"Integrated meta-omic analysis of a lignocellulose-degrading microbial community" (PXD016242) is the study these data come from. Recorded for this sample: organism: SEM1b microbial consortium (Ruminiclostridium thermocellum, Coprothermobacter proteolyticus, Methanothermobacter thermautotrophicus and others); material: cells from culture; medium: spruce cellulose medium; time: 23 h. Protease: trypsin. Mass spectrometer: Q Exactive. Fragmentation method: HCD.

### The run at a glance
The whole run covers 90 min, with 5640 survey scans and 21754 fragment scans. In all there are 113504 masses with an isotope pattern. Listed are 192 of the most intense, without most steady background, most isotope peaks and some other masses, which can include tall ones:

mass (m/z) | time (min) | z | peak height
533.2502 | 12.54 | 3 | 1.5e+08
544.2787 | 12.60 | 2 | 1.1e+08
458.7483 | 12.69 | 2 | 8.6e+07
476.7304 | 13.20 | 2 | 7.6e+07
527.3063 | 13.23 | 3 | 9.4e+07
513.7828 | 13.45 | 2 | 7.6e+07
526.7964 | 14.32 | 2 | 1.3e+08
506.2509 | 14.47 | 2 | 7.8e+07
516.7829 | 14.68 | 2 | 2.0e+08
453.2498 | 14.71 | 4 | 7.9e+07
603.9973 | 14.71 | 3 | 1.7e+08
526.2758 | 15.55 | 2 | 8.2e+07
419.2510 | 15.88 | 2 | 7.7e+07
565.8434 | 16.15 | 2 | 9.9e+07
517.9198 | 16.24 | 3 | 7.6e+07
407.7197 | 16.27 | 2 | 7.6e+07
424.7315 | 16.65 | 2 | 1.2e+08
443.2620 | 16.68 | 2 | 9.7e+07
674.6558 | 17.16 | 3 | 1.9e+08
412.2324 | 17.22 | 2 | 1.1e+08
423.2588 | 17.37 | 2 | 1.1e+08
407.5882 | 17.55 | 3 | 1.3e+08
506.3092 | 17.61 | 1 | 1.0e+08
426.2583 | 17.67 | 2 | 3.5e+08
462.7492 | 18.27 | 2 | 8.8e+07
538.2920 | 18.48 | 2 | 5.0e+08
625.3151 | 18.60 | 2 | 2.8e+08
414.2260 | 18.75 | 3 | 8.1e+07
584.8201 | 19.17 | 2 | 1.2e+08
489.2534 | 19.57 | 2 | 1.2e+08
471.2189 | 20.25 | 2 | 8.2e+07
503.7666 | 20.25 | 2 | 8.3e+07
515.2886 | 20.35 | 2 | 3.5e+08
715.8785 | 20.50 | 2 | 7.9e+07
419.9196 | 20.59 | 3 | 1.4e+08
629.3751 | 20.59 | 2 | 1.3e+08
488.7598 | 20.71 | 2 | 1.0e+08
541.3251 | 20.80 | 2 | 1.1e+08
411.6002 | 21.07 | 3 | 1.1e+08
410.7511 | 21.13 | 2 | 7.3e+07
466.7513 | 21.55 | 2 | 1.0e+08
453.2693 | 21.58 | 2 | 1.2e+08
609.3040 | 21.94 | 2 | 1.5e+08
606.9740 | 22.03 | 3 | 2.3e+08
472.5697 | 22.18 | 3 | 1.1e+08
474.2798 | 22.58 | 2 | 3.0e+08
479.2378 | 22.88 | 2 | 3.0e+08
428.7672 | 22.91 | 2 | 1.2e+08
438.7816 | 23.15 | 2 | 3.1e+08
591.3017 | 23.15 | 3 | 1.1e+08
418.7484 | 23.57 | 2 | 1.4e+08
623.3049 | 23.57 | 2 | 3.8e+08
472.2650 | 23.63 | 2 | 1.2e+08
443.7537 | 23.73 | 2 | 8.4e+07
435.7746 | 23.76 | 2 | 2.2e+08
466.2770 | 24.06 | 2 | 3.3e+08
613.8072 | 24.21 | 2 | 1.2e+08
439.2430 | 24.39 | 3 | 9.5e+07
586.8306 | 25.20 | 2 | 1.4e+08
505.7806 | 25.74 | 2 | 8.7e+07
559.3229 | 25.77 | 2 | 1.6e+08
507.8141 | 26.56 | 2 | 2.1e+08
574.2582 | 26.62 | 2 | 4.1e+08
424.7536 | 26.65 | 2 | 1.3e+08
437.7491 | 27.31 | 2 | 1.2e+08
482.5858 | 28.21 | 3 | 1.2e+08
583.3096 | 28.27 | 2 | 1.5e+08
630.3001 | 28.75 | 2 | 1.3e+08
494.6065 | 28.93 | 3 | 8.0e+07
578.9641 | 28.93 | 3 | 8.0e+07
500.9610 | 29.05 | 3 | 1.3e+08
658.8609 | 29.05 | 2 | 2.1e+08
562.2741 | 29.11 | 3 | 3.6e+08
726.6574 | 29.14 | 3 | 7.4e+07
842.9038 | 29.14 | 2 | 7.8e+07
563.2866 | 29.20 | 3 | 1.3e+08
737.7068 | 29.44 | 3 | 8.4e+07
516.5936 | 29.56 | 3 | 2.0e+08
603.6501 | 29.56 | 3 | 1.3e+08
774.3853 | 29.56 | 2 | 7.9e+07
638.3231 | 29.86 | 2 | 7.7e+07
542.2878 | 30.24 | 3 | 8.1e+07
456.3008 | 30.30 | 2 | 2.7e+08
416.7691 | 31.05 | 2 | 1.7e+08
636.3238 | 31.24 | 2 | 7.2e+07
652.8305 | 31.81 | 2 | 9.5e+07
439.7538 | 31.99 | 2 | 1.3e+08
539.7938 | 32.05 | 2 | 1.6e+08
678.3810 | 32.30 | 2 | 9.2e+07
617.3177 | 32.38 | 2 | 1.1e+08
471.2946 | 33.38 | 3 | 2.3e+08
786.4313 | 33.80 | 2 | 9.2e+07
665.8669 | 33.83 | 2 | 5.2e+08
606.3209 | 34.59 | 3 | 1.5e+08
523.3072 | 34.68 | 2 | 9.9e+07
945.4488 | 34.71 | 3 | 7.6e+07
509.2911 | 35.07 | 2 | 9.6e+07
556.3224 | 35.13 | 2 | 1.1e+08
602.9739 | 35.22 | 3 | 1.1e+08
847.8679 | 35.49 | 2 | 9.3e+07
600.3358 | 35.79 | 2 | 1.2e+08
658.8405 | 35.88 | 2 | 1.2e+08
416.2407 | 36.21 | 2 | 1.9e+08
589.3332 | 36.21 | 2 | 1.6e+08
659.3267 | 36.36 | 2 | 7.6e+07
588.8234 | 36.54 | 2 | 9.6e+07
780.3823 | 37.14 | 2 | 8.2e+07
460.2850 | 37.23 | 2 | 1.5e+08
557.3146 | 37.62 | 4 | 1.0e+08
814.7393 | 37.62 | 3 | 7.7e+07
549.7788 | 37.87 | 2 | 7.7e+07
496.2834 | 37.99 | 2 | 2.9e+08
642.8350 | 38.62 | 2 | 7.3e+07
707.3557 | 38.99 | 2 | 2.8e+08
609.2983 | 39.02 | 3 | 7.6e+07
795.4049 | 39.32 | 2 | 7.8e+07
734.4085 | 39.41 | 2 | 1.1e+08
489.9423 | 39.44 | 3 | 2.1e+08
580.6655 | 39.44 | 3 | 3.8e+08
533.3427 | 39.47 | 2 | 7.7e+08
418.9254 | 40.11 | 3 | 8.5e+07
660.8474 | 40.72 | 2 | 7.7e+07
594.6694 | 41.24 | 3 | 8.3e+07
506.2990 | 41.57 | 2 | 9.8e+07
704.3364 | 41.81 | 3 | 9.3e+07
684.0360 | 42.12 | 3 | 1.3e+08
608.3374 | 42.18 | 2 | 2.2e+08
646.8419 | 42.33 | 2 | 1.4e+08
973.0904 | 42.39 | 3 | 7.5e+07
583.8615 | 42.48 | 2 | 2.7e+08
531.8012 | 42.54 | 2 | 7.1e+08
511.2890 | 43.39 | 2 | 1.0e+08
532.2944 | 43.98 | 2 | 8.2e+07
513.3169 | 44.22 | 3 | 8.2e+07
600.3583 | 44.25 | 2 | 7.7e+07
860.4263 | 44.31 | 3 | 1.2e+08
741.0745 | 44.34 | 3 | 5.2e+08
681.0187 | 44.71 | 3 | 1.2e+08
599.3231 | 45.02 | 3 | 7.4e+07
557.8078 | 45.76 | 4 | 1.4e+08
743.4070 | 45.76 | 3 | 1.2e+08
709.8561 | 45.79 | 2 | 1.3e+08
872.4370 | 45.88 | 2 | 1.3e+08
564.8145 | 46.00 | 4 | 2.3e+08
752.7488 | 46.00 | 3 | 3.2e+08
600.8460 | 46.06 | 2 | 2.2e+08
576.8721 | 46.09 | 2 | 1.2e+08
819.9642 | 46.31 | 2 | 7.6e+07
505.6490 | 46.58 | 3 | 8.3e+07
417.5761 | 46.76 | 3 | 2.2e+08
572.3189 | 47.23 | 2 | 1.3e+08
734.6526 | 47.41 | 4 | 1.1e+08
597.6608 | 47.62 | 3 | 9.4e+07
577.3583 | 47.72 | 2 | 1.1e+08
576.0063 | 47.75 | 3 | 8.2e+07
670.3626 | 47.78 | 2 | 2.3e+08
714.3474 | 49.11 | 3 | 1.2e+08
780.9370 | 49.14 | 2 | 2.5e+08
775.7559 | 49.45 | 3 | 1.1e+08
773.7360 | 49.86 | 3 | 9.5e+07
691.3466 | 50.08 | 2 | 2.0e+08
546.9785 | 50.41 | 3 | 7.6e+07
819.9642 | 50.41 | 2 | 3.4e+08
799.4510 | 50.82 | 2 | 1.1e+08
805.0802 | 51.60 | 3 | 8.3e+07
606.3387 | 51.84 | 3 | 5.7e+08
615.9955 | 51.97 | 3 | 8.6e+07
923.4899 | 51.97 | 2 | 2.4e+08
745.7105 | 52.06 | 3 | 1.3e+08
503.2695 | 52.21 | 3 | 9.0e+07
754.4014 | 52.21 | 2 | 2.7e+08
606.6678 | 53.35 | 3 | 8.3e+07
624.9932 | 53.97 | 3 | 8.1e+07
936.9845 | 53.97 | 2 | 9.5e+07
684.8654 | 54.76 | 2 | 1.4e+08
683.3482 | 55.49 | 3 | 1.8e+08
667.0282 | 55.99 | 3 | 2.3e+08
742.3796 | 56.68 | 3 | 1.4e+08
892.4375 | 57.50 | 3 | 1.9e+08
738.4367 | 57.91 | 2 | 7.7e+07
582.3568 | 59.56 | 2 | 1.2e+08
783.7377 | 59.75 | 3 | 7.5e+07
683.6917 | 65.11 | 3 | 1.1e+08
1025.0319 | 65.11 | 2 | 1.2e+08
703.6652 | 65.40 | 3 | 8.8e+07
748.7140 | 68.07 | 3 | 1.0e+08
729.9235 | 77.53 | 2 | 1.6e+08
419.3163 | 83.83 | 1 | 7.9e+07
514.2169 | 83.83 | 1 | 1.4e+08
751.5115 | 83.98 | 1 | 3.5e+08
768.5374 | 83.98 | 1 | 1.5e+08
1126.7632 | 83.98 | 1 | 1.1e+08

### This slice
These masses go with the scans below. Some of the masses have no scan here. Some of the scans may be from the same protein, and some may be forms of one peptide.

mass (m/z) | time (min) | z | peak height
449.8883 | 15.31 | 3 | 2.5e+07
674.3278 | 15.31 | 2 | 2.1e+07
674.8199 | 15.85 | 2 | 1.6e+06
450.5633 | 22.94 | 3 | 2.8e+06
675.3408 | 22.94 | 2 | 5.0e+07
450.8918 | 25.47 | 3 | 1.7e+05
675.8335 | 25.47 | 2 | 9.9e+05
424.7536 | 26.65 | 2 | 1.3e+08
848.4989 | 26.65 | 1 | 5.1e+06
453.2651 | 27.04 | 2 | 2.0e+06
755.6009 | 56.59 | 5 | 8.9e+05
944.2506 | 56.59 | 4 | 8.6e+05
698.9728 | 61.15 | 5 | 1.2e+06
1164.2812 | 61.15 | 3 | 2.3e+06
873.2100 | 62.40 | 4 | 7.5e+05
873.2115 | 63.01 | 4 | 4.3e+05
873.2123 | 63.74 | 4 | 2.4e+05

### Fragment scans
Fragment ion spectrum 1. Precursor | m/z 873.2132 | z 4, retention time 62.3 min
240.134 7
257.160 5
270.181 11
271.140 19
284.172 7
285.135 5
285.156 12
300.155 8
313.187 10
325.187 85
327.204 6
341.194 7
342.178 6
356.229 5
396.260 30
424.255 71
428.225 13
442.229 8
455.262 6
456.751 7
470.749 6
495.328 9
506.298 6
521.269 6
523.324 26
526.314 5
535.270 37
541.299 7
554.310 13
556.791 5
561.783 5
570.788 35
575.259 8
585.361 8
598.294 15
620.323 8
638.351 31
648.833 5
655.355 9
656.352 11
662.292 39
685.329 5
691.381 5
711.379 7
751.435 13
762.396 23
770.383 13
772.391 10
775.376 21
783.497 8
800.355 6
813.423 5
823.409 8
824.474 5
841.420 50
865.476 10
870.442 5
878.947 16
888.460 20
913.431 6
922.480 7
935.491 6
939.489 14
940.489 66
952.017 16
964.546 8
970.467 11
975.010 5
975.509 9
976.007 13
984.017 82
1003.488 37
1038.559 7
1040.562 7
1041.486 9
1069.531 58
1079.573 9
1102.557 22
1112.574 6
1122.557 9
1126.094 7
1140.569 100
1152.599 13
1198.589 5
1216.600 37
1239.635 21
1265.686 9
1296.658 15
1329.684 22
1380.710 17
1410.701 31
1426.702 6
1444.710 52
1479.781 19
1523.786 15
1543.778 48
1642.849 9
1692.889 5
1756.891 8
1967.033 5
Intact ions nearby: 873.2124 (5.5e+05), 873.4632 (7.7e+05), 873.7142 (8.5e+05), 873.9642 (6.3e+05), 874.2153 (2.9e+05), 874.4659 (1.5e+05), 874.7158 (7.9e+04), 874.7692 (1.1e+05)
Call: GVIFHTDAVQ[Deamidated]AVGNIPINVVDLNVDLLSM[Oxidation]SGHK
Conf.: near certain
From: Cysteine desulfurase IscS (iscS, A3DDC6, Acetivibrio thermocellus)
What each peak is:
ion	m/z
b3	270.181
internal VGN	271.140
y2	284.172
internal FH	285.135
internal GNI	285.156
internal AVQ[Deamidated]	300.155
internal NVV	313.187
internal NIP	325.187
internal INV	327.204
y3	341.194
internal AVGN	342.178
internal PINV	424.255
y4	428.225
internal VDLN	442.229
b9 2+	470.749
internal PINVV	523.324
a5	526.314
b10 2+	535.270
b5	554.310
b11-H2O 2+	561.783
b11 2+	570.788
y5	575.259
y6-CH4SO	598.294
b12 2+	620.323
internal PINVVD	638.351
b13 2+	648.833
b6	655.355
y18 3+	656.352
y6	662.292
y7-CH4SO	711.379
b15 2+	762.396
b7	770.383
y14 2+	772.391
y7	775.376
a8	813.423
b8-H2O	823.409
b8	841.420
y8-H2O	870.442
y16 2+	878.947
y8	888.460
b9-H2O	922.480
y17 2+	935.491
y9-CH4SO	939.489
b9	940.489
y18-CH4SO 2+	952.017
y18-H2O 2+	975.010
y18-NH3 2+	975.509
y18-NH3 2+ 13C	976.007
y18 2+	984.017
y9	1003.488
y10-CH4SO	1038.559
y19 2+	1040.562
b10	1069.531
y10	1102.557
a11	1112.574
b11-H2O	1122.557
y21 2+	1126.094
b11	1140.569
y11-CH4SO	1152.599
y11-H2O	1198.589
y11	1216.600
b12	1239.635
y12-CH4SO	1265.686
b13	1296.658
y12	1329.684
y13-CH4SO	1380.710
b14	1410.701
y13-H2O	1426.702
y13	1444.710
y14-CH4SO	1479.781
b15	1523.786
y14	1543.778
y15	1642.849
y16-CH4SO	1692.889
y16	1756.891
y18	1967.033

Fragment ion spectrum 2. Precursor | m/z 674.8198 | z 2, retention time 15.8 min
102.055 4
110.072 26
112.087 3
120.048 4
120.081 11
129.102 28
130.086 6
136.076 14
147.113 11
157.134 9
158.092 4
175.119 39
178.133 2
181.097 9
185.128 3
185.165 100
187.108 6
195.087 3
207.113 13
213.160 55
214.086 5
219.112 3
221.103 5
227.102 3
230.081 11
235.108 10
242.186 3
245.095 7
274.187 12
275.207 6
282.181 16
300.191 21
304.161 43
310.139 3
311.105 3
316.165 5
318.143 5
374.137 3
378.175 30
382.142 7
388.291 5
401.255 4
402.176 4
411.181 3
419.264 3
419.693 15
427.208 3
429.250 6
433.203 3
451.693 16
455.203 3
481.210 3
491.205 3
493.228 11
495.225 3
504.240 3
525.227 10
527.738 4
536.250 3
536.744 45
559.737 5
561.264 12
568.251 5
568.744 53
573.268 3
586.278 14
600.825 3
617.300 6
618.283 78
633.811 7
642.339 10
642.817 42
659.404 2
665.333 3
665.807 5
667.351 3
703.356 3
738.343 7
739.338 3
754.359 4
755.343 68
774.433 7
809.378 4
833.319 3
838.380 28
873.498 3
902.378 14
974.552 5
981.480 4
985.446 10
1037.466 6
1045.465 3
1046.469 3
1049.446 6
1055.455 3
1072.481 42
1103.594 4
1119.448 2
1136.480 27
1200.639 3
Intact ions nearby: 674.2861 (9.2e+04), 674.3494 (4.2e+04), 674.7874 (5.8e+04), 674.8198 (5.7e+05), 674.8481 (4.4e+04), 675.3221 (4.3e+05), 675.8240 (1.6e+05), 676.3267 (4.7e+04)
Call: IVSFM[Oxidation]HGGAQ[Deamidated]ER
Conf.: near certain
From: Cysteine desulfurase IscS (iscS, A3DDC6, Acetivibrio thermocellus)
What each peak is:
ion	m/z
imm. E	102.055
imm. H	110.072
imm. R-NH3	112.087
imm. F	120.081
y1-NH3	158.092
y1	175.119
a2	185.165
internal VS	187.108
internal HG	195.087
internal SF-CO	207.113
b2	213.160
internal SF	235.108
b3-H2O	282.181
b3	300.191
y2	304.161
y7 2+	378.175
internal SFM[Oxidation]	382.142
y8-CH4SO 2+	419.693
b4-H2O	429.250
y3	433.203
y8 2+	451.693
internal VSFM[Oxidation]	481.210
y9-CH4SO 2+	493.228
y4	504.240
y9 2+	525.227
y10-CH4SO 2+	536.744
y10-H2O 2+	559.737
y5	561.264
y10 2+	568.744
y6	618.283
prec-CH4SO 2+	642.817
prec-H2O 2+	665.807
b6-CH4SO	667.351
y7	755.343
y8-CH4SO	838.380
y8	902.378
b10-CH4SO	981.480
y9-CH4SO	985.446
y9	1049.446
y10-CH4SO	1072.481
y10-NH3	1119.448
y10	1136.480

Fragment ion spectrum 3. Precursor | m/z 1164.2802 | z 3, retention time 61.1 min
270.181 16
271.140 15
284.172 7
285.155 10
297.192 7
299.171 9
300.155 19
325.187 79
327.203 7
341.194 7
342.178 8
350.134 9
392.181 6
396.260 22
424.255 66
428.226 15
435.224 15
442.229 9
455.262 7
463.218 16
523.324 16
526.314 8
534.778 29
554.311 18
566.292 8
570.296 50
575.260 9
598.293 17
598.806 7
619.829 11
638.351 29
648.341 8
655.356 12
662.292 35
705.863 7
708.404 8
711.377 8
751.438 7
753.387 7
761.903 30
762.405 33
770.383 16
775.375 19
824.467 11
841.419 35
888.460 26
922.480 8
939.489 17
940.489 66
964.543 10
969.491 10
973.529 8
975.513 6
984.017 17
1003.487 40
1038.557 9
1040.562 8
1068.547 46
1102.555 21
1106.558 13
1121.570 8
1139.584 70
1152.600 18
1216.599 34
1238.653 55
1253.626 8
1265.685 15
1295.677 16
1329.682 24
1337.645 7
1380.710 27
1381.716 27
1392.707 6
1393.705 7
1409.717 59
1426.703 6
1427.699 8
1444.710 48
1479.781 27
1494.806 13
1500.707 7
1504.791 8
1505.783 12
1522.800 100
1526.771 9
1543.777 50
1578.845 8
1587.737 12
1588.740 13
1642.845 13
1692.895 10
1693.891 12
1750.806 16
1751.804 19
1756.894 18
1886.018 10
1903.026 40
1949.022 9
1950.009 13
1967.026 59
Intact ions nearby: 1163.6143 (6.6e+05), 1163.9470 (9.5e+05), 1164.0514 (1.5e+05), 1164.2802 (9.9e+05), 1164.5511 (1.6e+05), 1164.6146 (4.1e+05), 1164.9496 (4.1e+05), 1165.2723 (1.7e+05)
Call: GVIFHTDAVQAVGNIPINVVDLNVDLLSM[Oxidation]SGHK via the M+2 peak
Conf.: near certain
From: Cysteine desulfurase IscS (iscS, A3DDC6, Acetivibrio thermocellus)
What each peak is:
ion	m/z
b3	270.181
internal VGN	271.140
y2	284.172
internal GNI	285.155
internal AVQ	299.171
internal NIP	325.187
internal INV	327.203
y3	341.194
internal AVGN	342.178
internal PINV	424.255
y4	428.226
internal VDLN	442.229
internal PINVV	523.324
a5	526.314
b10 2+	534.778
b5	554.311
b11 2+	570.296
y5	575.260
y6-CH4SO	598.293
b12 2+	619.829
internal PINVVD	638.351
b13 2+	648.341
b6	655.356
y6	662.292
y7-CH4SO	711.377
b15-NH3 2+	753.387
b15 2+	761.903
b15 2+ 13C	762.405
b7	770.383
y7	775.375
y8-CH4SO	824.467
b8	841.419
y8	888.460
b9-H2O	922.480
y9-CH4SO	939.489
b9	940.489
b19 2+	973.529
y18-NH3 2+	975.513
y18 2+	984.017
y9	1003.487
y10-CH4SO	1038.557
y19 2+	1040.562
b10	1068.547
y10	1102.555
b11-H2O	1121.570
b11	1139.584
y11-CH4SO	1152.600
y11	1216.599
b12	1238.653
y12-CH4SO	1265.685
b13	1295.677
y12	1329.682
y13-CH4SO	1380.710
a14	1381.716
b14	1409.717
y13-H2O	1426.703
y13-H2O 13C	1427.699
y13	1444.710
y14-CH4SO	1479.781
a15	1494.806
b15-H2O	1504.791
b15-NH3	1505.783
b15	1522.800
y14	1543.777
y15-CH4SO	1578.845
y15	1642.845
y16-CH4SO	1692.895
y16-CH4SO 13C	1693.891
y16	1756.894
y18-CH4SO	1903.026
y18-H2O	1949.022
y18-NH3	1950.009
y18	1967.026

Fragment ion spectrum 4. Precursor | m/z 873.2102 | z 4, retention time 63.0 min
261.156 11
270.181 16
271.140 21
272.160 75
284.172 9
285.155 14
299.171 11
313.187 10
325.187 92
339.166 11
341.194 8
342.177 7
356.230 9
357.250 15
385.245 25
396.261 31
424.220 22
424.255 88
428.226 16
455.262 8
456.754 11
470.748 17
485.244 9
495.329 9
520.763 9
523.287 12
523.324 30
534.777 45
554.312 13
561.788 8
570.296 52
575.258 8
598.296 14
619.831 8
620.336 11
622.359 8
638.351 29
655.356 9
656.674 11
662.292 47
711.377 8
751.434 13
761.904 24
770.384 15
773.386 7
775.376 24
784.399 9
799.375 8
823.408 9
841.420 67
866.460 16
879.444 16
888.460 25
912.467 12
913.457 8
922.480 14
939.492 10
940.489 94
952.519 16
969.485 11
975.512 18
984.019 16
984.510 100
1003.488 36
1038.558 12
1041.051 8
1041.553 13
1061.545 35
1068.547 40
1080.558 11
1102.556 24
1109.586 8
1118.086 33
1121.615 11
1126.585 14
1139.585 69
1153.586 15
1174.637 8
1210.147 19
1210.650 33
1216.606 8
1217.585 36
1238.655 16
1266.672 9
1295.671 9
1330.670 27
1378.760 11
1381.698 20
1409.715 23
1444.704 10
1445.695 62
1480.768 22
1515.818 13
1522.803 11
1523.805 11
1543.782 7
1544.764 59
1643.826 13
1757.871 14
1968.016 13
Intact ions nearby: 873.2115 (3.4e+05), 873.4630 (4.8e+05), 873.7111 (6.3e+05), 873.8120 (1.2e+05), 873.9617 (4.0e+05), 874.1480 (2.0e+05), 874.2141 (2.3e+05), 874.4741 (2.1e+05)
Same precursor as scan 1. A modification may sit on another residue here, which would move the fragments between the two sites. Shared peaks include that scan's y3, y4, y5, y6, y7, y8, y9 and y10.
Call: GVIFHTDAVQAVGNIPINVVDLN[Deamidated]VDLLSM[Oxidation]SGHK
Conf.: near certain
From: Cysteine desulfurase IscS (iscS, A3DDC6, Acetivibrio thermocellus)
What each peak is:
ion	m/z
b3	270.181
internal VGN	271.140
y2	284.172
internal GNI	285.155
internal AVQ	299.171
internal NVV	313.187
internal NIP	325.187
y3	341.194
internal AVGN	342.177
internal PINV	424.255
y4	428.226
b9 2+	470.748
internal PINVV	523.324
b10 2+	534.777
b5	554.312
b11-NH3 2+	561.788
b11 2+	570.296
y5	575.258
y6-CH4SO	598.296
b12 2+	619.831
b12 2+ 13C	620.336
internal PINVVD	638.351
b6	655.356
y18 3+	656.674
y6	662.292
y7-CH4SO	711.377
b15 2+	761.904
b7	770.384
y7	775.376
b8-H2O	823.408
b8	841.420
y16 2+	879.444
y8	888.460
b9-H2O	922.480
y9-CH4SO	939.492
b9	940.489
y18-H2O 2+	975.512
y18 2+	984.510
y9	1003.488
y10-CH4SO	1038.558
y19 2+	1041.051
y19 2+ 13C	1041.553
b10	1068.547
y10	1102.556
y21 2+	1126.585
b11	1139.585
y11-CH4SO	1153.586
y11	1217.585
b12	1238.655
y12-CH4SO	1266.672
b13	1295.671
y12	1330.670
y13-CH4SO	1381.698
b14	1409.715
y13	1445.695
y14-CH4SO	1480.768
b15	1522.803
b15 13C	1523.805
y14	1544.764
y15	1643.826
y16	1757.871
y18	1968.016

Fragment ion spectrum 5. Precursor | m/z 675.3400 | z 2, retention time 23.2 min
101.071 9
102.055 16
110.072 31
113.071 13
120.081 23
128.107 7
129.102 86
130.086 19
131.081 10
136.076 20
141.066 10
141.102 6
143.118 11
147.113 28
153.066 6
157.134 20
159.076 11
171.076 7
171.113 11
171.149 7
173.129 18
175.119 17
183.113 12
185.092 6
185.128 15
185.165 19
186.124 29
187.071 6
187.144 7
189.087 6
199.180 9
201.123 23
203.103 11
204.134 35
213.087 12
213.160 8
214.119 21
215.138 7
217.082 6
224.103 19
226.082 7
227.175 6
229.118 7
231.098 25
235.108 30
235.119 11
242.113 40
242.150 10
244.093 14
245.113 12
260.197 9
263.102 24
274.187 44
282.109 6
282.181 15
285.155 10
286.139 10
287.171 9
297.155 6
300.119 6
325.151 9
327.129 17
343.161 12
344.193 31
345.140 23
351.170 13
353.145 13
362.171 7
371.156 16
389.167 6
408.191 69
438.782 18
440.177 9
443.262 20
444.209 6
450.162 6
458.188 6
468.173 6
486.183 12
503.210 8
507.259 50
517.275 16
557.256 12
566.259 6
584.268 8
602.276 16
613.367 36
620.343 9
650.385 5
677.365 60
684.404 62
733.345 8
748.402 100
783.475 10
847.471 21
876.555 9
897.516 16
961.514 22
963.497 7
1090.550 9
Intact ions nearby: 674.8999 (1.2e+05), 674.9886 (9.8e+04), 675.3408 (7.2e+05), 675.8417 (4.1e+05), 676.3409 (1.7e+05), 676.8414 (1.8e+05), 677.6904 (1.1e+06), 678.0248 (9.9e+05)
Call: ASTENVAGIVGM[Oxidation]GK
Conf.: near certain
From: Cysteine desulfurase IscS (iscS, A3DDC6, Acetivibrio thermocellus)
What each peak is:
ion	m/z
imm. E	102.055
y1-H2O	129.102
y1-NH3	130.086
a2	131.081
b2-H2O	141.066
y1	147.113
b2	159.076
y2-H2O	186.124
y2	204.134
b3-H2O	242.113
internal AGI	242.150
internal NVA	285.155
y3-CH4SO	287.171
internal ENV-H2O	325.151
internal TEN-H2O	327.129
internal ENV	343.161
y4-CH4SO	344.193
internal TEN	345.140
y3	351.170
b4-H2O	371.156
b4	389.167
y4	408.191
y5-CH4SO	443.262
internal TENV	444.209
b5-NH3	486.183
b5	503.210
y5	507.259
b6-H2O	584.268
b6	602.276
y7-CH4SO	613.367
y6	620.343
y7	677.365
y8-CH4SO	684.404
y8	748.402
y9-CH4SO	783.475
y9	847.471
y10-CH4SO	897.516
y10	961.514
y11	1090.550

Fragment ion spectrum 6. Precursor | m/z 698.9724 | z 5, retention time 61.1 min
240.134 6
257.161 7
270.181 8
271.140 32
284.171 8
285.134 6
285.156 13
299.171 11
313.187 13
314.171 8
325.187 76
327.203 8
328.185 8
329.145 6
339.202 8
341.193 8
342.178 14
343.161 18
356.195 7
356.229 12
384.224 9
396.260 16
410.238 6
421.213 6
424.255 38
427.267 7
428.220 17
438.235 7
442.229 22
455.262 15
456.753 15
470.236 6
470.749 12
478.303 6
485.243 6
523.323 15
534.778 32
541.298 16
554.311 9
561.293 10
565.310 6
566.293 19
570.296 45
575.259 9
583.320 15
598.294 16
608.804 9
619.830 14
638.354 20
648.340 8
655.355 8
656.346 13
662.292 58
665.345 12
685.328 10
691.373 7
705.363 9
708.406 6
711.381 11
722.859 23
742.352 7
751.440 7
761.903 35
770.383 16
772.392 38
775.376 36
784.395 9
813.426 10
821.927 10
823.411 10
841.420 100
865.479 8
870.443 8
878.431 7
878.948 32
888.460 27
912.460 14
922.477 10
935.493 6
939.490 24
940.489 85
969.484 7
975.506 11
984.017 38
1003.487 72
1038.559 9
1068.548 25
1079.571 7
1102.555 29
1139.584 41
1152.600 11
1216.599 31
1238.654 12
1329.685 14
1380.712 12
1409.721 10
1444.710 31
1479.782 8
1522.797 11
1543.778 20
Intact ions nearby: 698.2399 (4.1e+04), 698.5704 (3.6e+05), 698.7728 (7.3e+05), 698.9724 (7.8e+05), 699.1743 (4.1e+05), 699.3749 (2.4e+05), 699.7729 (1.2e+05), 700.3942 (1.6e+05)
Call: GVIFHTDAVQAVGNIPINVVDLNVDLLSM[Oxidation]SGHK via the M+2 peak
Conf.: near certain
From: Cysteine desulfurase IscS (iscS, A3DDC6, Acetivibrio thermocellus)
What each peak is:
ion	m/z
b3	270.181
internal VGN	271.140
y2	284.171
internal FH	285.134
internal GNI	285.156
internal AVQ	299.171
internal NVV	313.187
internal VVD	314.171
internal NIP	325.187
internal INV	327.203
b6 2+	328.185
internal NVD	329.145
y3	341.193
internal AVGN	342.178
internal DLN	343.161
internal QAVG	356.195
internal VGNI	384.224
b8 2+	421.213
internal PINV	424.255
internal VDLN	442.229
b9 2+	470.749
internal PINVV	523.323
b10 2+	534.778
b5	554.311
b11-H2O 2+	561.293
b11 2+	570.296
y5	575.259
y6-CH4SO	598.294
y11 2+	608.804
b12 2+	619.830
internal PINVVD	638.354
b13 2+	648.340
b6	655.355
y18 3+	656.346
y6	662.292
y12 2+	665.345
b14 2+	705.363
y7-CH4SO	711.381
y13 2+	722.859
b15 2+	761.903
b7	770.383
y14 2+	772.392
y7	775.376
a8	813.426
y15 2+	821.927
b8-H2O	823.411
b8	841.420
y8-H2O	870.443
y16 2+	878.948
y8	888.460
b9-H2O	922.477
y17 2+	935.493
y9-CH4SO	939.490
b9	940.489
y18-NH3 2+	975.506
y18 2+	984.017
y9	1003.487
y10-CH4SO	1038.559
b10	1068.548
y10	1102.555
b11	1139.584
y11-CH4SO	1152.600
y11	1216.599
b12	1238.654
y12	1329.685
y13-CH4SO	1380.712
b14	1409.721
y13	1444.710
y14-CH4SO	1479.782
b15	1522.797
y14	1543.778

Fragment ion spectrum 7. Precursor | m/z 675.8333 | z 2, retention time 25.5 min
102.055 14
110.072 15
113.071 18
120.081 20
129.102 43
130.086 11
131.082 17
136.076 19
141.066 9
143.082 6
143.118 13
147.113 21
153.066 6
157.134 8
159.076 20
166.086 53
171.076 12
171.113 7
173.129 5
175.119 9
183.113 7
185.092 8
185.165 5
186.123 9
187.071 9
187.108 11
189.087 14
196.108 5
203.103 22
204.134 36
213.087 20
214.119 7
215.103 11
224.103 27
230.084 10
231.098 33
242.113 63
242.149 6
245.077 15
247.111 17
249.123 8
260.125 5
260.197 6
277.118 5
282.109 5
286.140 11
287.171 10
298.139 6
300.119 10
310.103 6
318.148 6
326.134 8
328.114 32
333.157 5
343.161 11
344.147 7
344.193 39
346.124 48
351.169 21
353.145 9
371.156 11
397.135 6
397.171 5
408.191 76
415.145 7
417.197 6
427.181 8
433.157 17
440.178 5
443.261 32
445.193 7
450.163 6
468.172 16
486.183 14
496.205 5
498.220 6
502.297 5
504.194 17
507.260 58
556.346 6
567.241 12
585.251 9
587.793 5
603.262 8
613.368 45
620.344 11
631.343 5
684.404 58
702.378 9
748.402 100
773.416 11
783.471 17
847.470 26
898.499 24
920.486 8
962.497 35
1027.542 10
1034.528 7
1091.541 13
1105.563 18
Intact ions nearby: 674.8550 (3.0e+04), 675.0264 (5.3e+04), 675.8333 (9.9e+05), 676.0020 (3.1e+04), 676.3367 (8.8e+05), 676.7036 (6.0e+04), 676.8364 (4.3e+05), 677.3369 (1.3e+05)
Relative to scan 5, this peptide measures about 0.99 Da heavier. The peaks in common include scan 5's y1, y2, y3, y4, y5, y6, y8 and y9. Shifted by that mass: scan 5's b5 to 504.194, b6 to 603.262, y10 to 962.497, y11 to 1091.541.
Call: ASTEN[Deamidated]VAGIVGM[Oxidation]GK
Conf.: near certain
From: Cysteine desulfurase IscS (iscS, A3DDC6, Acetivibrio thermocellus)
What each peak is:
ion	m/z
imm. E	102.055
y1-H2O	129.102
y1-NH3	130.086
a2	131.082
b2-H2O	141.066
y1	147.113
b2	159.076
y2-H2O	186.123
y2-NH3	187.108
y2	204.134
b3-H2O	242.113
internal AGI	242.149
b3	260.125
internal N[Deamidated]VA	286.140
y3-CH4SO	287.171
internal EN[Deamidated]V-H2O	326.134
internal TEN[Deamidated]-H2O	328.114
y3-H2O	333.157
internal N[Deamidated]VAG	343.161
internal EN[Deamidated]V	344.147
y4-CH4SO	344.193
internal TEN[Deamidated]	346.124
y3	351.169
b4-H2O	371.156
y4	408.191
internal STEN[Deamidated]	433.157
y5-CH4SO	443.261
internal TEN[Deamidated]V	445.193
b5-H2O	486.183
b5	504.194
y5	507.260
y6-CH4SO	556.346
b6-H2O	585.251
y12-H2O 2+	587.793
b6	603.262
y7-CH4SO	613.368
y6	620.344
y8-CH4SO	684.404
y8	748.402
y9-CH4SO	783.471
y9	847.470
y10-CH4SO	898.499
y10	962.497
y11-CH4SO	1027.542
y11	1091.541

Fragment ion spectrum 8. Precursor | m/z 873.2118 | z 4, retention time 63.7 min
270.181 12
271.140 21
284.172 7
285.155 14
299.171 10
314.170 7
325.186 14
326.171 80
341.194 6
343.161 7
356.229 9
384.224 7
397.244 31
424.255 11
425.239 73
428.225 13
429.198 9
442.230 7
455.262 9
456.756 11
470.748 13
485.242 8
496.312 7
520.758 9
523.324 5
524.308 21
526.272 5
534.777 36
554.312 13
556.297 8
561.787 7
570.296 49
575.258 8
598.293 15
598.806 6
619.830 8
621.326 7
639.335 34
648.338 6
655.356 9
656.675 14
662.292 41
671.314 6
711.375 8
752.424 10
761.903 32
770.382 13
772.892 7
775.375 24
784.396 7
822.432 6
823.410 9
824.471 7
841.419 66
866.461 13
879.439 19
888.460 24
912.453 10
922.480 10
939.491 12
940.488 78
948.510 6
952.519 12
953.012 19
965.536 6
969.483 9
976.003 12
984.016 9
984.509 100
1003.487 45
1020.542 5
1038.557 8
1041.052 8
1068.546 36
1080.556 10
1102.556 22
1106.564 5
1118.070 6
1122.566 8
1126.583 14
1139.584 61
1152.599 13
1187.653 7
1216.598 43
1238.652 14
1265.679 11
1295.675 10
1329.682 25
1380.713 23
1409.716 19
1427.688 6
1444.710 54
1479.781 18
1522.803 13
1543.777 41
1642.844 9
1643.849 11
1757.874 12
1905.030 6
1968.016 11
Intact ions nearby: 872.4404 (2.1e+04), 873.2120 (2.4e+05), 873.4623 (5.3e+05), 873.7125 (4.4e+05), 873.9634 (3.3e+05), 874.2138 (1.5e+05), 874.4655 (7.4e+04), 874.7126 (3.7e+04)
Same precursor as scan 1. A modification may sit on another residue here, which would move the fragments between the two sites. Recurring here: scan 1's y8, y9, y10, y11, y12, y13, y14 and y15.
Call: GVIFHTDAVQAVGNIPIN[Deamidated]VVDLNVDLLSM[Oxidation]SGHK
Conf.: very likely
From: Cysteine desulfurase IscS (iscS, A3DDC6, Acetivibrio thermocellus)
What each peak is:
ion	m/z
b3	270.181
internal VGN	271.140
y2	284.172
internal GNI	285.155
internal AVQ	299.171
internal N[Deamidated]VV	314.170
internal NIP	325.186
internal PIN[Deamidated]	326.171
y3	341.194
internal DLN	343.161
internal VGNI	384.224
internal PIN[Deamidated]V	425.239
y4	428.225
internal N[Deamidated]VVD	429.198
internal VDLN	442.230
b9 2+	470.748
internal PIN[Deamidated]VV	524.308
b10 2+	534.777
b5	554.312
b11-NH3 2+	561.787
b11 2+	570.296
y5	575.258
y6-CH4SO	598.293
b12 2+	619.830
b13-H2O 2+	639.335
b13 2+	648.338
b6	655.356
y18 3+	656.675
y6	662.292
y7-CH4SO	711.375
b15 2+	761.903
b7	770.382
y7	775.375
b8-H2O	823.410
b8	841.419
y16 2+	879.439
y8	888.460
b9-H2O	922.480
y9-CH4SO	939.491
b9	940.488
y18-NH3 2+	976.003
y18 2+	984.509
y9	1003.487
y10-CH4SO	1038.557
y19 2+	1041.052
b10	1068.546
y10	1102.556
y21-NH3 2+	1118.070
b11-NH3	1122.566
y21 2+	1126.583
b11	1139.584
y11-CH4SO	1152.599
y11	1216.598
b12	1238.652
y12-CH4SO	1265.679
b13	1295.675
y12	1329.682
y13-CH4SO	1380.713
b14	1409.716
y13-NH3	1427.688
y13	1444.710
y14-CH4SO	1479.781
b15	1522.803
y14	1543.777
y15	1642.844
y15 13C	1643.849
y16	1757.874
y18	1968.016

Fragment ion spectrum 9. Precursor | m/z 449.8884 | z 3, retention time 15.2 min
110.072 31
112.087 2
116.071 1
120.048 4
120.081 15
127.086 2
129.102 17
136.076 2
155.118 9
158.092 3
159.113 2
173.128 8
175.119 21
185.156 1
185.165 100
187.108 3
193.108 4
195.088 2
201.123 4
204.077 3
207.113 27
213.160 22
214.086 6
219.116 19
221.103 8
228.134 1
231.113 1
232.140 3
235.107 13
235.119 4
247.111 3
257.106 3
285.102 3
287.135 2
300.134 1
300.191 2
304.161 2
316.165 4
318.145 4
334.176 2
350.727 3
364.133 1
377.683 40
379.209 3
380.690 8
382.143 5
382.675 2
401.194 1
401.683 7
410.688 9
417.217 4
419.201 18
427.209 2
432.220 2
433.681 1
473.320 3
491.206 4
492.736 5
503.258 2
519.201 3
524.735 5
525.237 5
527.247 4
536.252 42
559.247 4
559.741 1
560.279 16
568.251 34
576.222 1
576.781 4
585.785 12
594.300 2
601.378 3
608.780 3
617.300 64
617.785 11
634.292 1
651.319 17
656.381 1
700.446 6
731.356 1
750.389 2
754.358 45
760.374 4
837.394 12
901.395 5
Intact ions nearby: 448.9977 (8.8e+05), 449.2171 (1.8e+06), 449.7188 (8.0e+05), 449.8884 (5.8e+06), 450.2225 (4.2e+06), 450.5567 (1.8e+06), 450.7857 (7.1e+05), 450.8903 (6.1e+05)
Relative to scan 2, this peptide measures about 0.98 Da lighter. Recurring here: scan 2's b2, b3, y1 and y2. Moved by the same mass: scan 2's y3 to 432.220, y4 to 503.258, y5 to 560.279, y6 to 617.300, y7 to 754.358.
Call: IVSFM[Oxidation]HGGAQER
Conf.: near certain
From: Cysteine desulfurase IscS (iscS, A3DDC6, Acetivibrio thermocellus)
What each peak is:
ion	m/z
imm. H	110.072
imm. R-NH3	112.087
imm. F	120.081
y1-NH3	158.092
internal VS-CO	159.113
y1	175.119
a2	185.165
internal VS	187.108
internal HG	195.088
internal SF-CO	207.113
b2	213.160
internal SF	235.107
internal M[Oxidation]H-CO	257.106
internal M[Oxidation]H	285.102
y2-NH3	287.135
b3	300.191
y2	304.161
internal VSF-H2O	316.165
internal VSF	334.176
internal SFM[Oxidation]-H2O	364.133
y7 2+	377.683
internal SFM[Oxidation]	382.143
y3	432.220
y9-CH4SO 2+	492.736
y4	503.258
internal SFM[Oxidation]H	519.201
y9 2+	524.735
y9 2+ 13C	525.237
y10-CH4SO 2+	536.252
y10-H2O 2+	559.247
y10-NH3 2+	559.741
y5	560.279
y10 2+	568.251
y11-CH4SO 2+	585.785
b5	594.300
y11-H2O 2+	608.780
y6	617.300
y11 2+	617.785
b6	731.356
y7	754.358
y8-CH4SO	837.394
y8	901.395

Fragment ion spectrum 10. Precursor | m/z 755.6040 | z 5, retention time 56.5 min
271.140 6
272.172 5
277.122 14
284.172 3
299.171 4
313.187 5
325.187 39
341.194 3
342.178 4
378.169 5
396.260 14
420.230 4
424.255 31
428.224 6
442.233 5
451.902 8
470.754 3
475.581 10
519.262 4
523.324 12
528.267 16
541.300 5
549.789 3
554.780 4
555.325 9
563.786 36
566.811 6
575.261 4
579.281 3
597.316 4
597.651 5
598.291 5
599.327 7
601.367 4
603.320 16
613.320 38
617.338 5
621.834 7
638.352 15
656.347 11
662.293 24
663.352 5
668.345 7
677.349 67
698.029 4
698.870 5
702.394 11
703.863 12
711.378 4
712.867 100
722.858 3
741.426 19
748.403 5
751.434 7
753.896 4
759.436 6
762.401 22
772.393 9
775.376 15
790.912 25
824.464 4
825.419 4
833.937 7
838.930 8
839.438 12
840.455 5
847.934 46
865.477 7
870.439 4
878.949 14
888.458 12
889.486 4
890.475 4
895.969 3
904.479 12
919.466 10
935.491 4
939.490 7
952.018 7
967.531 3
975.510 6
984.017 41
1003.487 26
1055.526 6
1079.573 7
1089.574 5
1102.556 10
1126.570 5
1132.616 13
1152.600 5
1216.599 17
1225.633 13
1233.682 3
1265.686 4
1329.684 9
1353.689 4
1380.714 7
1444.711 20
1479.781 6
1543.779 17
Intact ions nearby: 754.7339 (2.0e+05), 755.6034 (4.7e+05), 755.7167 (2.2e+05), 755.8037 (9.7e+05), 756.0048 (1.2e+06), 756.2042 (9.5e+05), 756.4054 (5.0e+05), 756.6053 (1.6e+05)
Against scan 1, this peptide measures about 284.16 Da heavier. The peaks in common include that scan's y12, y13, y14, y14 2+, y16 2+, y17 2+, y18 2+ and y18 3+. Shifted by that mass, divided by the ion's charge: scan 1's b10 to 1353.689 (b12 here), b10 2+ to 677.349 (b12 2+ here), b11 2+ to 712.867 (b13 2+ here), b12 2+ to 762.401 (b14 2+ here), b13 2+ to 790.912 (b15 2+ here).
Call: ERGVIFHTDAVQAVGNIPINVVDLNVDLLSM[Oxidation]SGHK
Conf.: near certain
From: Cysteine desulfurase IscS (iscS, A3DDC6, Acetivibrio thermocellus)
What each peak is:
ion	m/z
internal VGN	271.140
y2	284.172
internal AVQ	299.171
internal NVV	313.187
internal NIP	325.187
y3	341.194
internal AVGN	342.178
b7 2+	420.230
internal PINV	424.255
y4	428.224
internal VDLN	442.233
b12 3+	451.902
b8 2+	470.754
b13 3+	475.581
b9-H2O 2+	519.262
internal PINVV	523.324
b9 2+	528.267
b10-H2O 2+	554.780
b5	555.325
b10 2+	563.786
y5	575.261
y6-CH4SO	598.291
b17 3+	603.320
b11 2+	613.320
internal PINVVD	638.352
y18 3+	656.347
y6	662.293
b12-H2O 2+	668.345
b12 2+	677.349
b6	702.394
b13-H2O 2+	703.863
b20 3+	711.378
b13 2+	712.867
y13 2+	722.858
b14 2+	762.401
y14 2+	772.393
y7	775.376
b15 2+	790.912
y8-CH4SO	824.464
b16-H2O 2+	838.930
b16-H2O 2+ 13C	839.438
b16 2+	847.934
y16 2+	878.949
y8	888.458
b17-NH3 2+	895.969
b17 2+	904.479
y17 2+	935.491
y9-CH4SO	939.490
y18-CH4SO 2+	952.018
y18-NH3 2+	975.510
y18 2+	984.017
y9	1003.487
b9	1055.526
y10	1102.556
b10	1126.570
y11-CH4SO	1152.600
y11	1216.599
b11	1225.633
y12-CH4SO	1265.686
y12	1329.684
b12	1353.689
y13-CH4SO	1380.714
y13	1444.711
y14-CH4SO	1479.781
y14	1543.779

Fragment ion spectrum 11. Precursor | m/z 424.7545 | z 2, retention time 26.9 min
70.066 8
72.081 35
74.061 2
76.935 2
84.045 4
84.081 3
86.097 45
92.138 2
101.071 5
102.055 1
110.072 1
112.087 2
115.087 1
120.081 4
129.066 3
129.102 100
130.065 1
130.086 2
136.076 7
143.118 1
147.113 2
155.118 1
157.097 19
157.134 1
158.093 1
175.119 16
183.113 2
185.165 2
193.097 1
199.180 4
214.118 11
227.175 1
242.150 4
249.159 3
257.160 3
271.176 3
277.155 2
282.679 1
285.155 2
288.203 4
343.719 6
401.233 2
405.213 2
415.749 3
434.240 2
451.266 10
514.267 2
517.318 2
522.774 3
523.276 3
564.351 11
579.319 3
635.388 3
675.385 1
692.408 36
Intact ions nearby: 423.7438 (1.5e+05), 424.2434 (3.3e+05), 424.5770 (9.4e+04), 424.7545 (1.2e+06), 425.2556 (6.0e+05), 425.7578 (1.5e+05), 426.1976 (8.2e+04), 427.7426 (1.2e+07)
Call: GVGALYIR
Conf.: near certain
From: Cysteine desulfurase IscS (iscS, A3DDC6, Acetivibrio thermocellus)
What each peak is:
ion	m/z
imm. V	72.081
imm. L/I	86.097
internal GA-CO	101.071
imm. R-NH3	112.087
internal GA	129.066
a2	129.102
imm. Y	136.076
b2	157.097
y1-NH3	158.093
y1	175.119
b3	214.118
internal GAL	242.150
internal LY-CO	249.159
a4	257.160
y2-NH3	271.176
internal LY	277.155
y4 2+	282.679
b4	285.155
y2	288.203
internal GALY	405.213
prec-H2O 2+	415.749
y3-NH3	434.240
y3	451.266
y4	564.351
y5	635.388
y6-NH3	675.385
y6	692.408

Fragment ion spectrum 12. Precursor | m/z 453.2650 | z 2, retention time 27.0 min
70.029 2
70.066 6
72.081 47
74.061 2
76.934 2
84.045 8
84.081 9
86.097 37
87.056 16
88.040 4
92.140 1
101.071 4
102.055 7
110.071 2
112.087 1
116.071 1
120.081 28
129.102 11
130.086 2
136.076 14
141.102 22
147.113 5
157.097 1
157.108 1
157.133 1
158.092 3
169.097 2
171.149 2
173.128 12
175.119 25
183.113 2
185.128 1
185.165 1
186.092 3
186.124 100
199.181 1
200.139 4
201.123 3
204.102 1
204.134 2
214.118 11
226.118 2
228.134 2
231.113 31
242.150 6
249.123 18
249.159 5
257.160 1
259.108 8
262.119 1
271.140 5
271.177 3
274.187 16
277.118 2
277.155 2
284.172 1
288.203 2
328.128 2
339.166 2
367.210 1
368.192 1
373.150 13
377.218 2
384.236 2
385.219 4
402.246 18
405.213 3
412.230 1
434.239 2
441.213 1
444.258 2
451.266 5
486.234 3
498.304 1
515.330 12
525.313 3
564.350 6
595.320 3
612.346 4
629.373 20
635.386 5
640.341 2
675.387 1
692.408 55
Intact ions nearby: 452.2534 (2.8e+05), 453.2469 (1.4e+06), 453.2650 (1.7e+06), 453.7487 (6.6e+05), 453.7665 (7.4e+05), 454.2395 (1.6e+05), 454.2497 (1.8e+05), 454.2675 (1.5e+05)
Relative to scan 11, the neutral mass is about 57.02 Da heavier. Recurring here: scan 11's y1, y2, y3, y4, y5 and y6. Moved by the same mass: scan 11's b2 to 214.118, b3 to 271.140.
Call: [Carbamidomethyl]-GVGALYIR
Conf.: likely
From: Cysteine desulfurase IscS (iscS, A3DDC6, Acetivibrio thermocellus), if the peptide is right
What each peak is:
ion	m/z
imm. V	72.081
imm. L/I	86.097
a1	87.056
imm. R-NH3	112.087
internal VG-CO	129.102
imm. Y	136.076
internal VG	157.097
y1-H2O	157.108
internal AL-CO	157.133
y1-NH3	158.092
y1	175.119
internal AL	185.128
a2	186.124
b2	214.118
internal VGA	228.134
internal GAL	242.150
internal LY-CO	249.159
b3	271.140
y2-NH3	271.177
internal LY	277.155
y2	288.203
internal GALY	405.213
y3-NH3	434.239
prec-H2O 2+	444.258
y3	451.266
y4	564.350
y5	635.386
y6-NH3	675.387
y6	692.408

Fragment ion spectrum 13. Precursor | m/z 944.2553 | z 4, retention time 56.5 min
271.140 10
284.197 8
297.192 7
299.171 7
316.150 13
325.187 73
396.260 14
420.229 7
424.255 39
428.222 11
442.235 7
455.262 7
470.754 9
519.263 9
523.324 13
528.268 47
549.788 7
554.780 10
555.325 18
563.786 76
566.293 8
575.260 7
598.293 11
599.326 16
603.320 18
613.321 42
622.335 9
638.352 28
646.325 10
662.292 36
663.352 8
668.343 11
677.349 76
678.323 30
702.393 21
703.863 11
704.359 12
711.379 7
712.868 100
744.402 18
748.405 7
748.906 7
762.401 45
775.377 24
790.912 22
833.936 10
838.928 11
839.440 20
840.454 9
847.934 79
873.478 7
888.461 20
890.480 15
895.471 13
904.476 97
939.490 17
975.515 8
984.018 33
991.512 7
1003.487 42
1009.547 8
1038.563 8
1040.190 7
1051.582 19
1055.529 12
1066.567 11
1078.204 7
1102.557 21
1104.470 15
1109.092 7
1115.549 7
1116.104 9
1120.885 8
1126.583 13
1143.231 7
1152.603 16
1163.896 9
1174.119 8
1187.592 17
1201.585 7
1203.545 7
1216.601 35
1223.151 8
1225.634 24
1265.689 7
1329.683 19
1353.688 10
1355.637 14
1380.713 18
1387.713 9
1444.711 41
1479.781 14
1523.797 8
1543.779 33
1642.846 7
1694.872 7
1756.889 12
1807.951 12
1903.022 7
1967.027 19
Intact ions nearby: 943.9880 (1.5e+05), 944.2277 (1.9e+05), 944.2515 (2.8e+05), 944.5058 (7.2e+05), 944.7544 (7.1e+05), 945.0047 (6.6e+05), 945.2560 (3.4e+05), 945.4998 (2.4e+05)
The same neutral mass as scan 10, at another charge and at about the same time. The peaks in common include scan 10's y8, y9, y10, y11, y12, y13, y14 and y18 2+.
Call: ERGVIFHTDAVQAVGNIPINVVDLNVDLLSM[Oxidation]SGHK
Conf.: very likely
From: Cysteine desulfurase IscS (iscS, A3DDC6, Acetivibrio thermocellus)
What each peak is:
ion	m/z
internal VGN	271.140
internal AVQ	299.171
internal NIP	325.187
b7 2+	420.229
internal PINV	424.255
y4	428.222
b8 2+	470.754
b9-H2O 2+	519.263
internal PINVV	523.324
b9 2+	528.268
b10-H2O 2+	554.780
b5	555.325
b10 2+	563.786
y5	575.260
y6-CH4SO	598.293
b17 3+	603.320
b11 2+	613.321
internal PINVVD	638.352
y6	662.292
b12-H2O 2+	668.343
b12 2+	677.349
b6	702.393
b13-H2O 2+	703.863
b13-NH3 2+	704.359
b20 3+	711.379
b13 2+	712.868
b21 3+	744.402
b14 2+	762.401
y7	775.377
b15 2+	790.912
b16-H2O 2+	838.928
b16 2+	847.934
y8	888.461
b17-H2O 2+	895.471
b17 2+	904.476
y9-CH4SO	939.490
y18 2+	984.018
y9	1003.487
b19 2+	1009.547
y10-CH4SO	1038.563
b9	1055.529
b20 2+	1066.567
y10	1102.557
b21 2+	1116.104
y11-CH4SO	1152.603
y11	1216.601
b23 2+	1223.151
b11	1225.634
y12-CH4SO	1265.689
y12	1329.683
b12	1353.688
y13-CH4SO	1380.713
y13	1444.711
y14-CH4SO	1479.781
b14	1523.797
y14	1543.779
y15	1642.846
b16	1694.872
y16	1756.889
b17	1807.951
y18-CH4SO	1903.022
y18	1967.027

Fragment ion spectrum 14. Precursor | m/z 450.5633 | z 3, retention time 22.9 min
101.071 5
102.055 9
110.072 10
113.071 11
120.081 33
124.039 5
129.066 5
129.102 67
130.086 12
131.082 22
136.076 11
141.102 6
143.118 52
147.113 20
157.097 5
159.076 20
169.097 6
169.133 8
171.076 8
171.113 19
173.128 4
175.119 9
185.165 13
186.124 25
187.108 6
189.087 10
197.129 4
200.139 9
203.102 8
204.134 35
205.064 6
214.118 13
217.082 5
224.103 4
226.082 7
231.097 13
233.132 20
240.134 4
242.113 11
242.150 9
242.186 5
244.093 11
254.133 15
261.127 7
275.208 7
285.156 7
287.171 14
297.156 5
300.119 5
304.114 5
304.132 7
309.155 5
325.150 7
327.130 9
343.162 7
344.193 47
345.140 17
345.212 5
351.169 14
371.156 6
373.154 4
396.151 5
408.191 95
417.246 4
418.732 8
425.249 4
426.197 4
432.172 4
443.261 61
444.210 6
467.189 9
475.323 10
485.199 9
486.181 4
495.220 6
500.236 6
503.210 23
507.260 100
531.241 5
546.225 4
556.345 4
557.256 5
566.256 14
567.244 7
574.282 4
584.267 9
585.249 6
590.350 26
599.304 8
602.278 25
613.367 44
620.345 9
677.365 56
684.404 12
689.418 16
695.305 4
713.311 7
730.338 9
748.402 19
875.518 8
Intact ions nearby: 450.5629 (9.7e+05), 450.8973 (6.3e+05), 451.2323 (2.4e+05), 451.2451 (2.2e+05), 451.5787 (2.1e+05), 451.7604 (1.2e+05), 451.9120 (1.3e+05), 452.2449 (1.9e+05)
Same neutral mass as scan 5, at another charge and at about the same time. Shared peaks include that scan's y1, y2, y3, y4, y5, y6, y7 and y8.
Call: ASTENVAGIVGM[Oxidation]GK
Conf.: near certain
From: Cysteine desulfurase IscS (iscS, A3DDC6, Acetivibrio thermocellus)
What each peak is:
ion	m/z
imm. E	102.055
y1-H2O	129.102
y1-NH3	130.086
a2	131.082
y1	147.113
b2	159.076
y2-H2O	186.124
y2-NH3	187.108
y2	204.134
b3-H2O	242.113
internal AGI	242.150
y5 2+	254.133
internal NVA	285.156
y3-CH4SO	287.171
internal VGM[Oxidation]	304.132
internal ENV-H2O	325.150
internal TEN-H2O	327.130
internal ENV	343.162
y4-CH4SO	344.193
internal TEN	345.140
y3	351.169
b4-H2O	371.156
y4	408.191
internal STEN	432.172
y5-CH4SO	443.261
internal TENV	444.210
b5-H2O	485.199
b5-NH3	486.181
b5	503.210
y5	507.260
y6-CH4SO	556.345
a6	574.282
b6-H2O	584.267
b6-NH3	585.249
b6	602.278
y7-CH4SO	613.367
y6	620.345
y7	677.365
y8-CH4SO	684.404
b8-NH3	713.311
b8	730.338
y8	748.402

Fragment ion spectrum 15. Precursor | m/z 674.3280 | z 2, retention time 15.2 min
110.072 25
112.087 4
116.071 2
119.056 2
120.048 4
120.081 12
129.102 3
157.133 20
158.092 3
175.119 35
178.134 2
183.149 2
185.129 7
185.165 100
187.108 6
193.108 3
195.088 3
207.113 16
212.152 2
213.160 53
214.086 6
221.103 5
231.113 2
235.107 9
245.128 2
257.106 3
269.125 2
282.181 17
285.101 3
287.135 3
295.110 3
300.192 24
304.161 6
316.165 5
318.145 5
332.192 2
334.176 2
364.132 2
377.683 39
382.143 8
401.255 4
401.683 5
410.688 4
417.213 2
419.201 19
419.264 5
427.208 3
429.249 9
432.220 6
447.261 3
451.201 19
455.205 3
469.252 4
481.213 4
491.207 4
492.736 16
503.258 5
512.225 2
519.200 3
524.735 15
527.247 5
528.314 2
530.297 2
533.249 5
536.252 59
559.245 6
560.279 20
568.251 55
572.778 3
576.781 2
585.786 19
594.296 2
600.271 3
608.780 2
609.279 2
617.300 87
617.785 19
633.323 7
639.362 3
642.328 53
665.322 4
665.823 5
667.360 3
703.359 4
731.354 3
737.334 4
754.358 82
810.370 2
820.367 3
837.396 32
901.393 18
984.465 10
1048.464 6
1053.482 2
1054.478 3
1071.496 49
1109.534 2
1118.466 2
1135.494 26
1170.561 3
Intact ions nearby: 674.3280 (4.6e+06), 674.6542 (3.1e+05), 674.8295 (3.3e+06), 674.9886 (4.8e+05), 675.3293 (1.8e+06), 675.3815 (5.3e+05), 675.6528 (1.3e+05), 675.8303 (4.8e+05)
Same neutral mass as scan 9, in a different charge state and at about the same time. Recurring here: that scan's y5, y6, y7, y7 2+, y8, y9 2+, y10 2+ and y11 2+.
Call: IVSFM[Oxidation]HGGAQER
Conf.: near certain
From: Cysteine desulfurase IscS (iscS, A3DDC6, Acetivibrio thermocellus)
What each peak is:
ion	m/z
imm. H	110.072
imm. R-NH3	112.087
imm. F	120.081
y1-NH3	158.092
y1	175.119
a2	185.165
internal VS	187.108
internal HG	195.088
internal SF-CO	207.113
b2	213.160
internal SF	235.107
internal M[Oxidation]H-CO	257.106
b3-H2O	282.181
internal M[Oxidation]H	285.101
y2-NH3	287.135
internal FM[Oxidation]	295.110
b3	300.192
y2	304.161
internal VSF-H2O	316.165
internal VSF	334.176
internal SFM[Oxidation]-H2O	364.132
y7 2+	377.683
internal SFM[Oxidation]	382.143
y8-CH4SO 2+	419.201
a4	419.264
b4-H2O	429.249
y3	432.220
b4	447.261
y8 2+	451.201
internal VSFM[Oxidation]	481.213
y9-CH4SO 2+	492.736
y4	503.258
internal SFM[Oxidation]H	519.200
y9 2+	524.735
b5-CH4SO	530.297
y10-CH4SO 2+	536.252
y10-H2O 2+	559.245
y5	560.279
y10 2+	568.251
y11-CH4SO 2+	585.786
b5	594.296
y6-NH3	600.271
y11-H2O 2+	608.780
y11-H2O 2+ 13C	609.279
y6	617.300
y11 2+	617.785
prec-CH4SO 2+	642.328
prec-H2O 2+	665.322
prec-H2O 2+ 13C	665.823
b6-CH4SO	667.360
a6	703.359
b6	731.354
y7-NH3	737.334
y7	754.358
y8-CH4SO	837.396
y8	901.393
y9-CH4SO	984.465
y9	1048.464
y10-CH4SO	1071.496
b11-CH4SO	1109.534
y10-NH3	1118.466
y10	1135.494
y11-CH4SO	1170.561

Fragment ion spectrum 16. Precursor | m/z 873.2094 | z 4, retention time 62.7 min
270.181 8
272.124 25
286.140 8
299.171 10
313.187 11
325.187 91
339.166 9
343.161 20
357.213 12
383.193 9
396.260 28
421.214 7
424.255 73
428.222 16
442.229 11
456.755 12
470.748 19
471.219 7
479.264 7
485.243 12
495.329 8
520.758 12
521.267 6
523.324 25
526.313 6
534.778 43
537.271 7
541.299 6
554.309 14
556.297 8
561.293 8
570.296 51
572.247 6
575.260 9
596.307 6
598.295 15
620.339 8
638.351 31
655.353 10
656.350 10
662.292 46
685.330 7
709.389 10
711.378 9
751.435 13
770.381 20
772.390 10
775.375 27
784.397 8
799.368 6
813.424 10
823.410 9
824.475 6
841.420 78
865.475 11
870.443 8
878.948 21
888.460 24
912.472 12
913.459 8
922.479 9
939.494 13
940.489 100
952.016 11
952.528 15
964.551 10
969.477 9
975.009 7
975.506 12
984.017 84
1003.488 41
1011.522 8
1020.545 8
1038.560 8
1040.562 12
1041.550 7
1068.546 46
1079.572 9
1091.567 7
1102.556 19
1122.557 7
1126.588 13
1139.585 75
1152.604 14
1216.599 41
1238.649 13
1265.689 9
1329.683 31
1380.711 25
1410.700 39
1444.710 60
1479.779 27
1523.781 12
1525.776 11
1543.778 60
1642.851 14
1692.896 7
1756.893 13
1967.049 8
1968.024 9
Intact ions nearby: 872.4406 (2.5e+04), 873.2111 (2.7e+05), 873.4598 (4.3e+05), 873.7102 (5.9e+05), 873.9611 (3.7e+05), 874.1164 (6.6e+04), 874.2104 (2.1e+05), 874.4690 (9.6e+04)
Same precursor as scan 4 and at about the same time. A modification may sit on another residue here, which would move the fragments between the two sites. Shared peaks include that scan's y4, y5, y6, y7, y8, y9, y10 and y21 2+.
Call: GVIFHTDAVQAVGN[Deamidated]IPINVVDLNVDLLSM[Oxidation]SGHK
Conf.: near certain
From: Cysteine desulfurase IscS (iscS, A3DDC6, Acetivibrio thermocellus)
What each peak is:
ion	m/z
b3	270.181
internal VGN[Deamidated]	272.124
internal DAV	286.140
internal AVQ	299.171
internal NVV	313.187
internal PIN	325.187
internal DLN	343.161
internal GN[Deamidated]IP	383.193
b8 2+	421.214
internal PINV	424.255
y4	428.222
internal VDLN	442.229
b9 2+	470.748
internal PINVV	523.324
a5	526.313
b10 2+	534.778
b5	554.309
b11-H2O 2+	561.293
b11 2+	570.296
y5	575.260
y6-CH4SO	598.295
internal PINVVD	638.351
b6	655.353
y18 3+	656.350
y6	662.292
y7-CH4SO	711.378
b7	770.381
y14 2+	772.390
y7	775.375
a8	813.424
b8-H2O	823.410
b8	841.420
y8-H2O	870.443
y16 2+	878.948
y8	888.460
b9-H2O	922.479
y9-CH4SO	939.494
b9	940.489
y18-CH4SO 2+	952.016
y18-H2O 2+	975.009
y18-NH3 2+	975.506
y18 2+	984.017
y9	1003.488
y10-CH4SO	1038.560
y19 2+	1040.562
b10	1068.546
y10	1102.556
b11-NH3	1122.557
y21 2+	1126.588
b11	1139.585
y11-CH4SO	1152.604
y11	1216.599
b12	1238.649
y12-CH4SO	1265.689
y12	1329.683
y13-CH4SO	1380.711
b14	1410.700
y13	1444.710
y14-CH4SO	1479.779
b15	1523.781
y14-H2O	1525.776
y14	1543.778
y15	1642.851
y16-CH4SO	1692.896
y16	1756.893

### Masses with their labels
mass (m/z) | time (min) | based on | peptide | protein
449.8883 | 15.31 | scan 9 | IVSFM[Oxidation]HGGAQER | iscS
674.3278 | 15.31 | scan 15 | IVSFM[Oxidation]HGGAQER | iscS
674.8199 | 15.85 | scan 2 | IVSFM[Oxidation]HGGAQ[Deamidated]ER | iscS
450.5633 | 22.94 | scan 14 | ASTENVAGIVGM[Oxidation]GK | iscS
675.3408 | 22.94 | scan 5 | ASTENVAGIVGM[Oxidation]GK | iscS
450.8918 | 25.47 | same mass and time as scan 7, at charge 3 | ASTEN[Deamidated]VAGIVGM[Oxidation]GK | iscS
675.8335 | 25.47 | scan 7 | ASTEN[Deamidated]VAGIVGM[Oxidation]GK | iscS
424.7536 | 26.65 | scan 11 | GVGALYIR | iscS
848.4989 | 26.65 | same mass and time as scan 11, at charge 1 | GVGALYIR | iscS
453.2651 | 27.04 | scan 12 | [Carbamidomethyl]-GVGALYIR (uncertain) | iscS, if the peptide is right
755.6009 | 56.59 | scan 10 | ERGVIFHTDAVQAVGNIPINVVDLNVDLLSM[Oxidation]SGHK | iscS
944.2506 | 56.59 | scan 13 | ERGVIFHTDAVQAVGNIPINVVDLNVDLLSM[Oxidation]SGHK | iscS
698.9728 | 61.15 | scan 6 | GVIFHTDAVQAVGNIPINVVDLNVDLLSM[Oxidation]SGHK via the M+2 peak | iscS
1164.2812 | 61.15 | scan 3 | GVIFHTDAVQAVGNIPINVVDLNVDLLSM[Oxidation]SGHK via the M+2 peak | iscS
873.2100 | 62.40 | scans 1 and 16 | GVIFHTDAVQ[Deamidated]AVGNIPINVVDLNVDLLSM[Oxidation]SGHK | iscS
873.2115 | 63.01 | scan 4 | GVIFHTDAVQAVGNIPINVVDLN[Deamidated]VDLLSM[Oxidation]SGHK | iscS
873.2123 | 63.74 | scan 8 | GVIFHTDAVQAVGNIPIN[Deamidated]VVDLNVDLLSM[Oxidation]SGHK | iscS

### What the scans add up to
- Scans 1, 2, 3, 4, 5, 6, 7, 8, 9, 10, 11, 13, 14, 15 and 16: 5 peptides of Cysteine desulfurase IscS (iscS, A3DDC6, Acetivibrio thermocellus). These scans cover residues 171-205, 211-218, 223-234 and 238-251 of its 394 residues. Scan 12 may belong here too.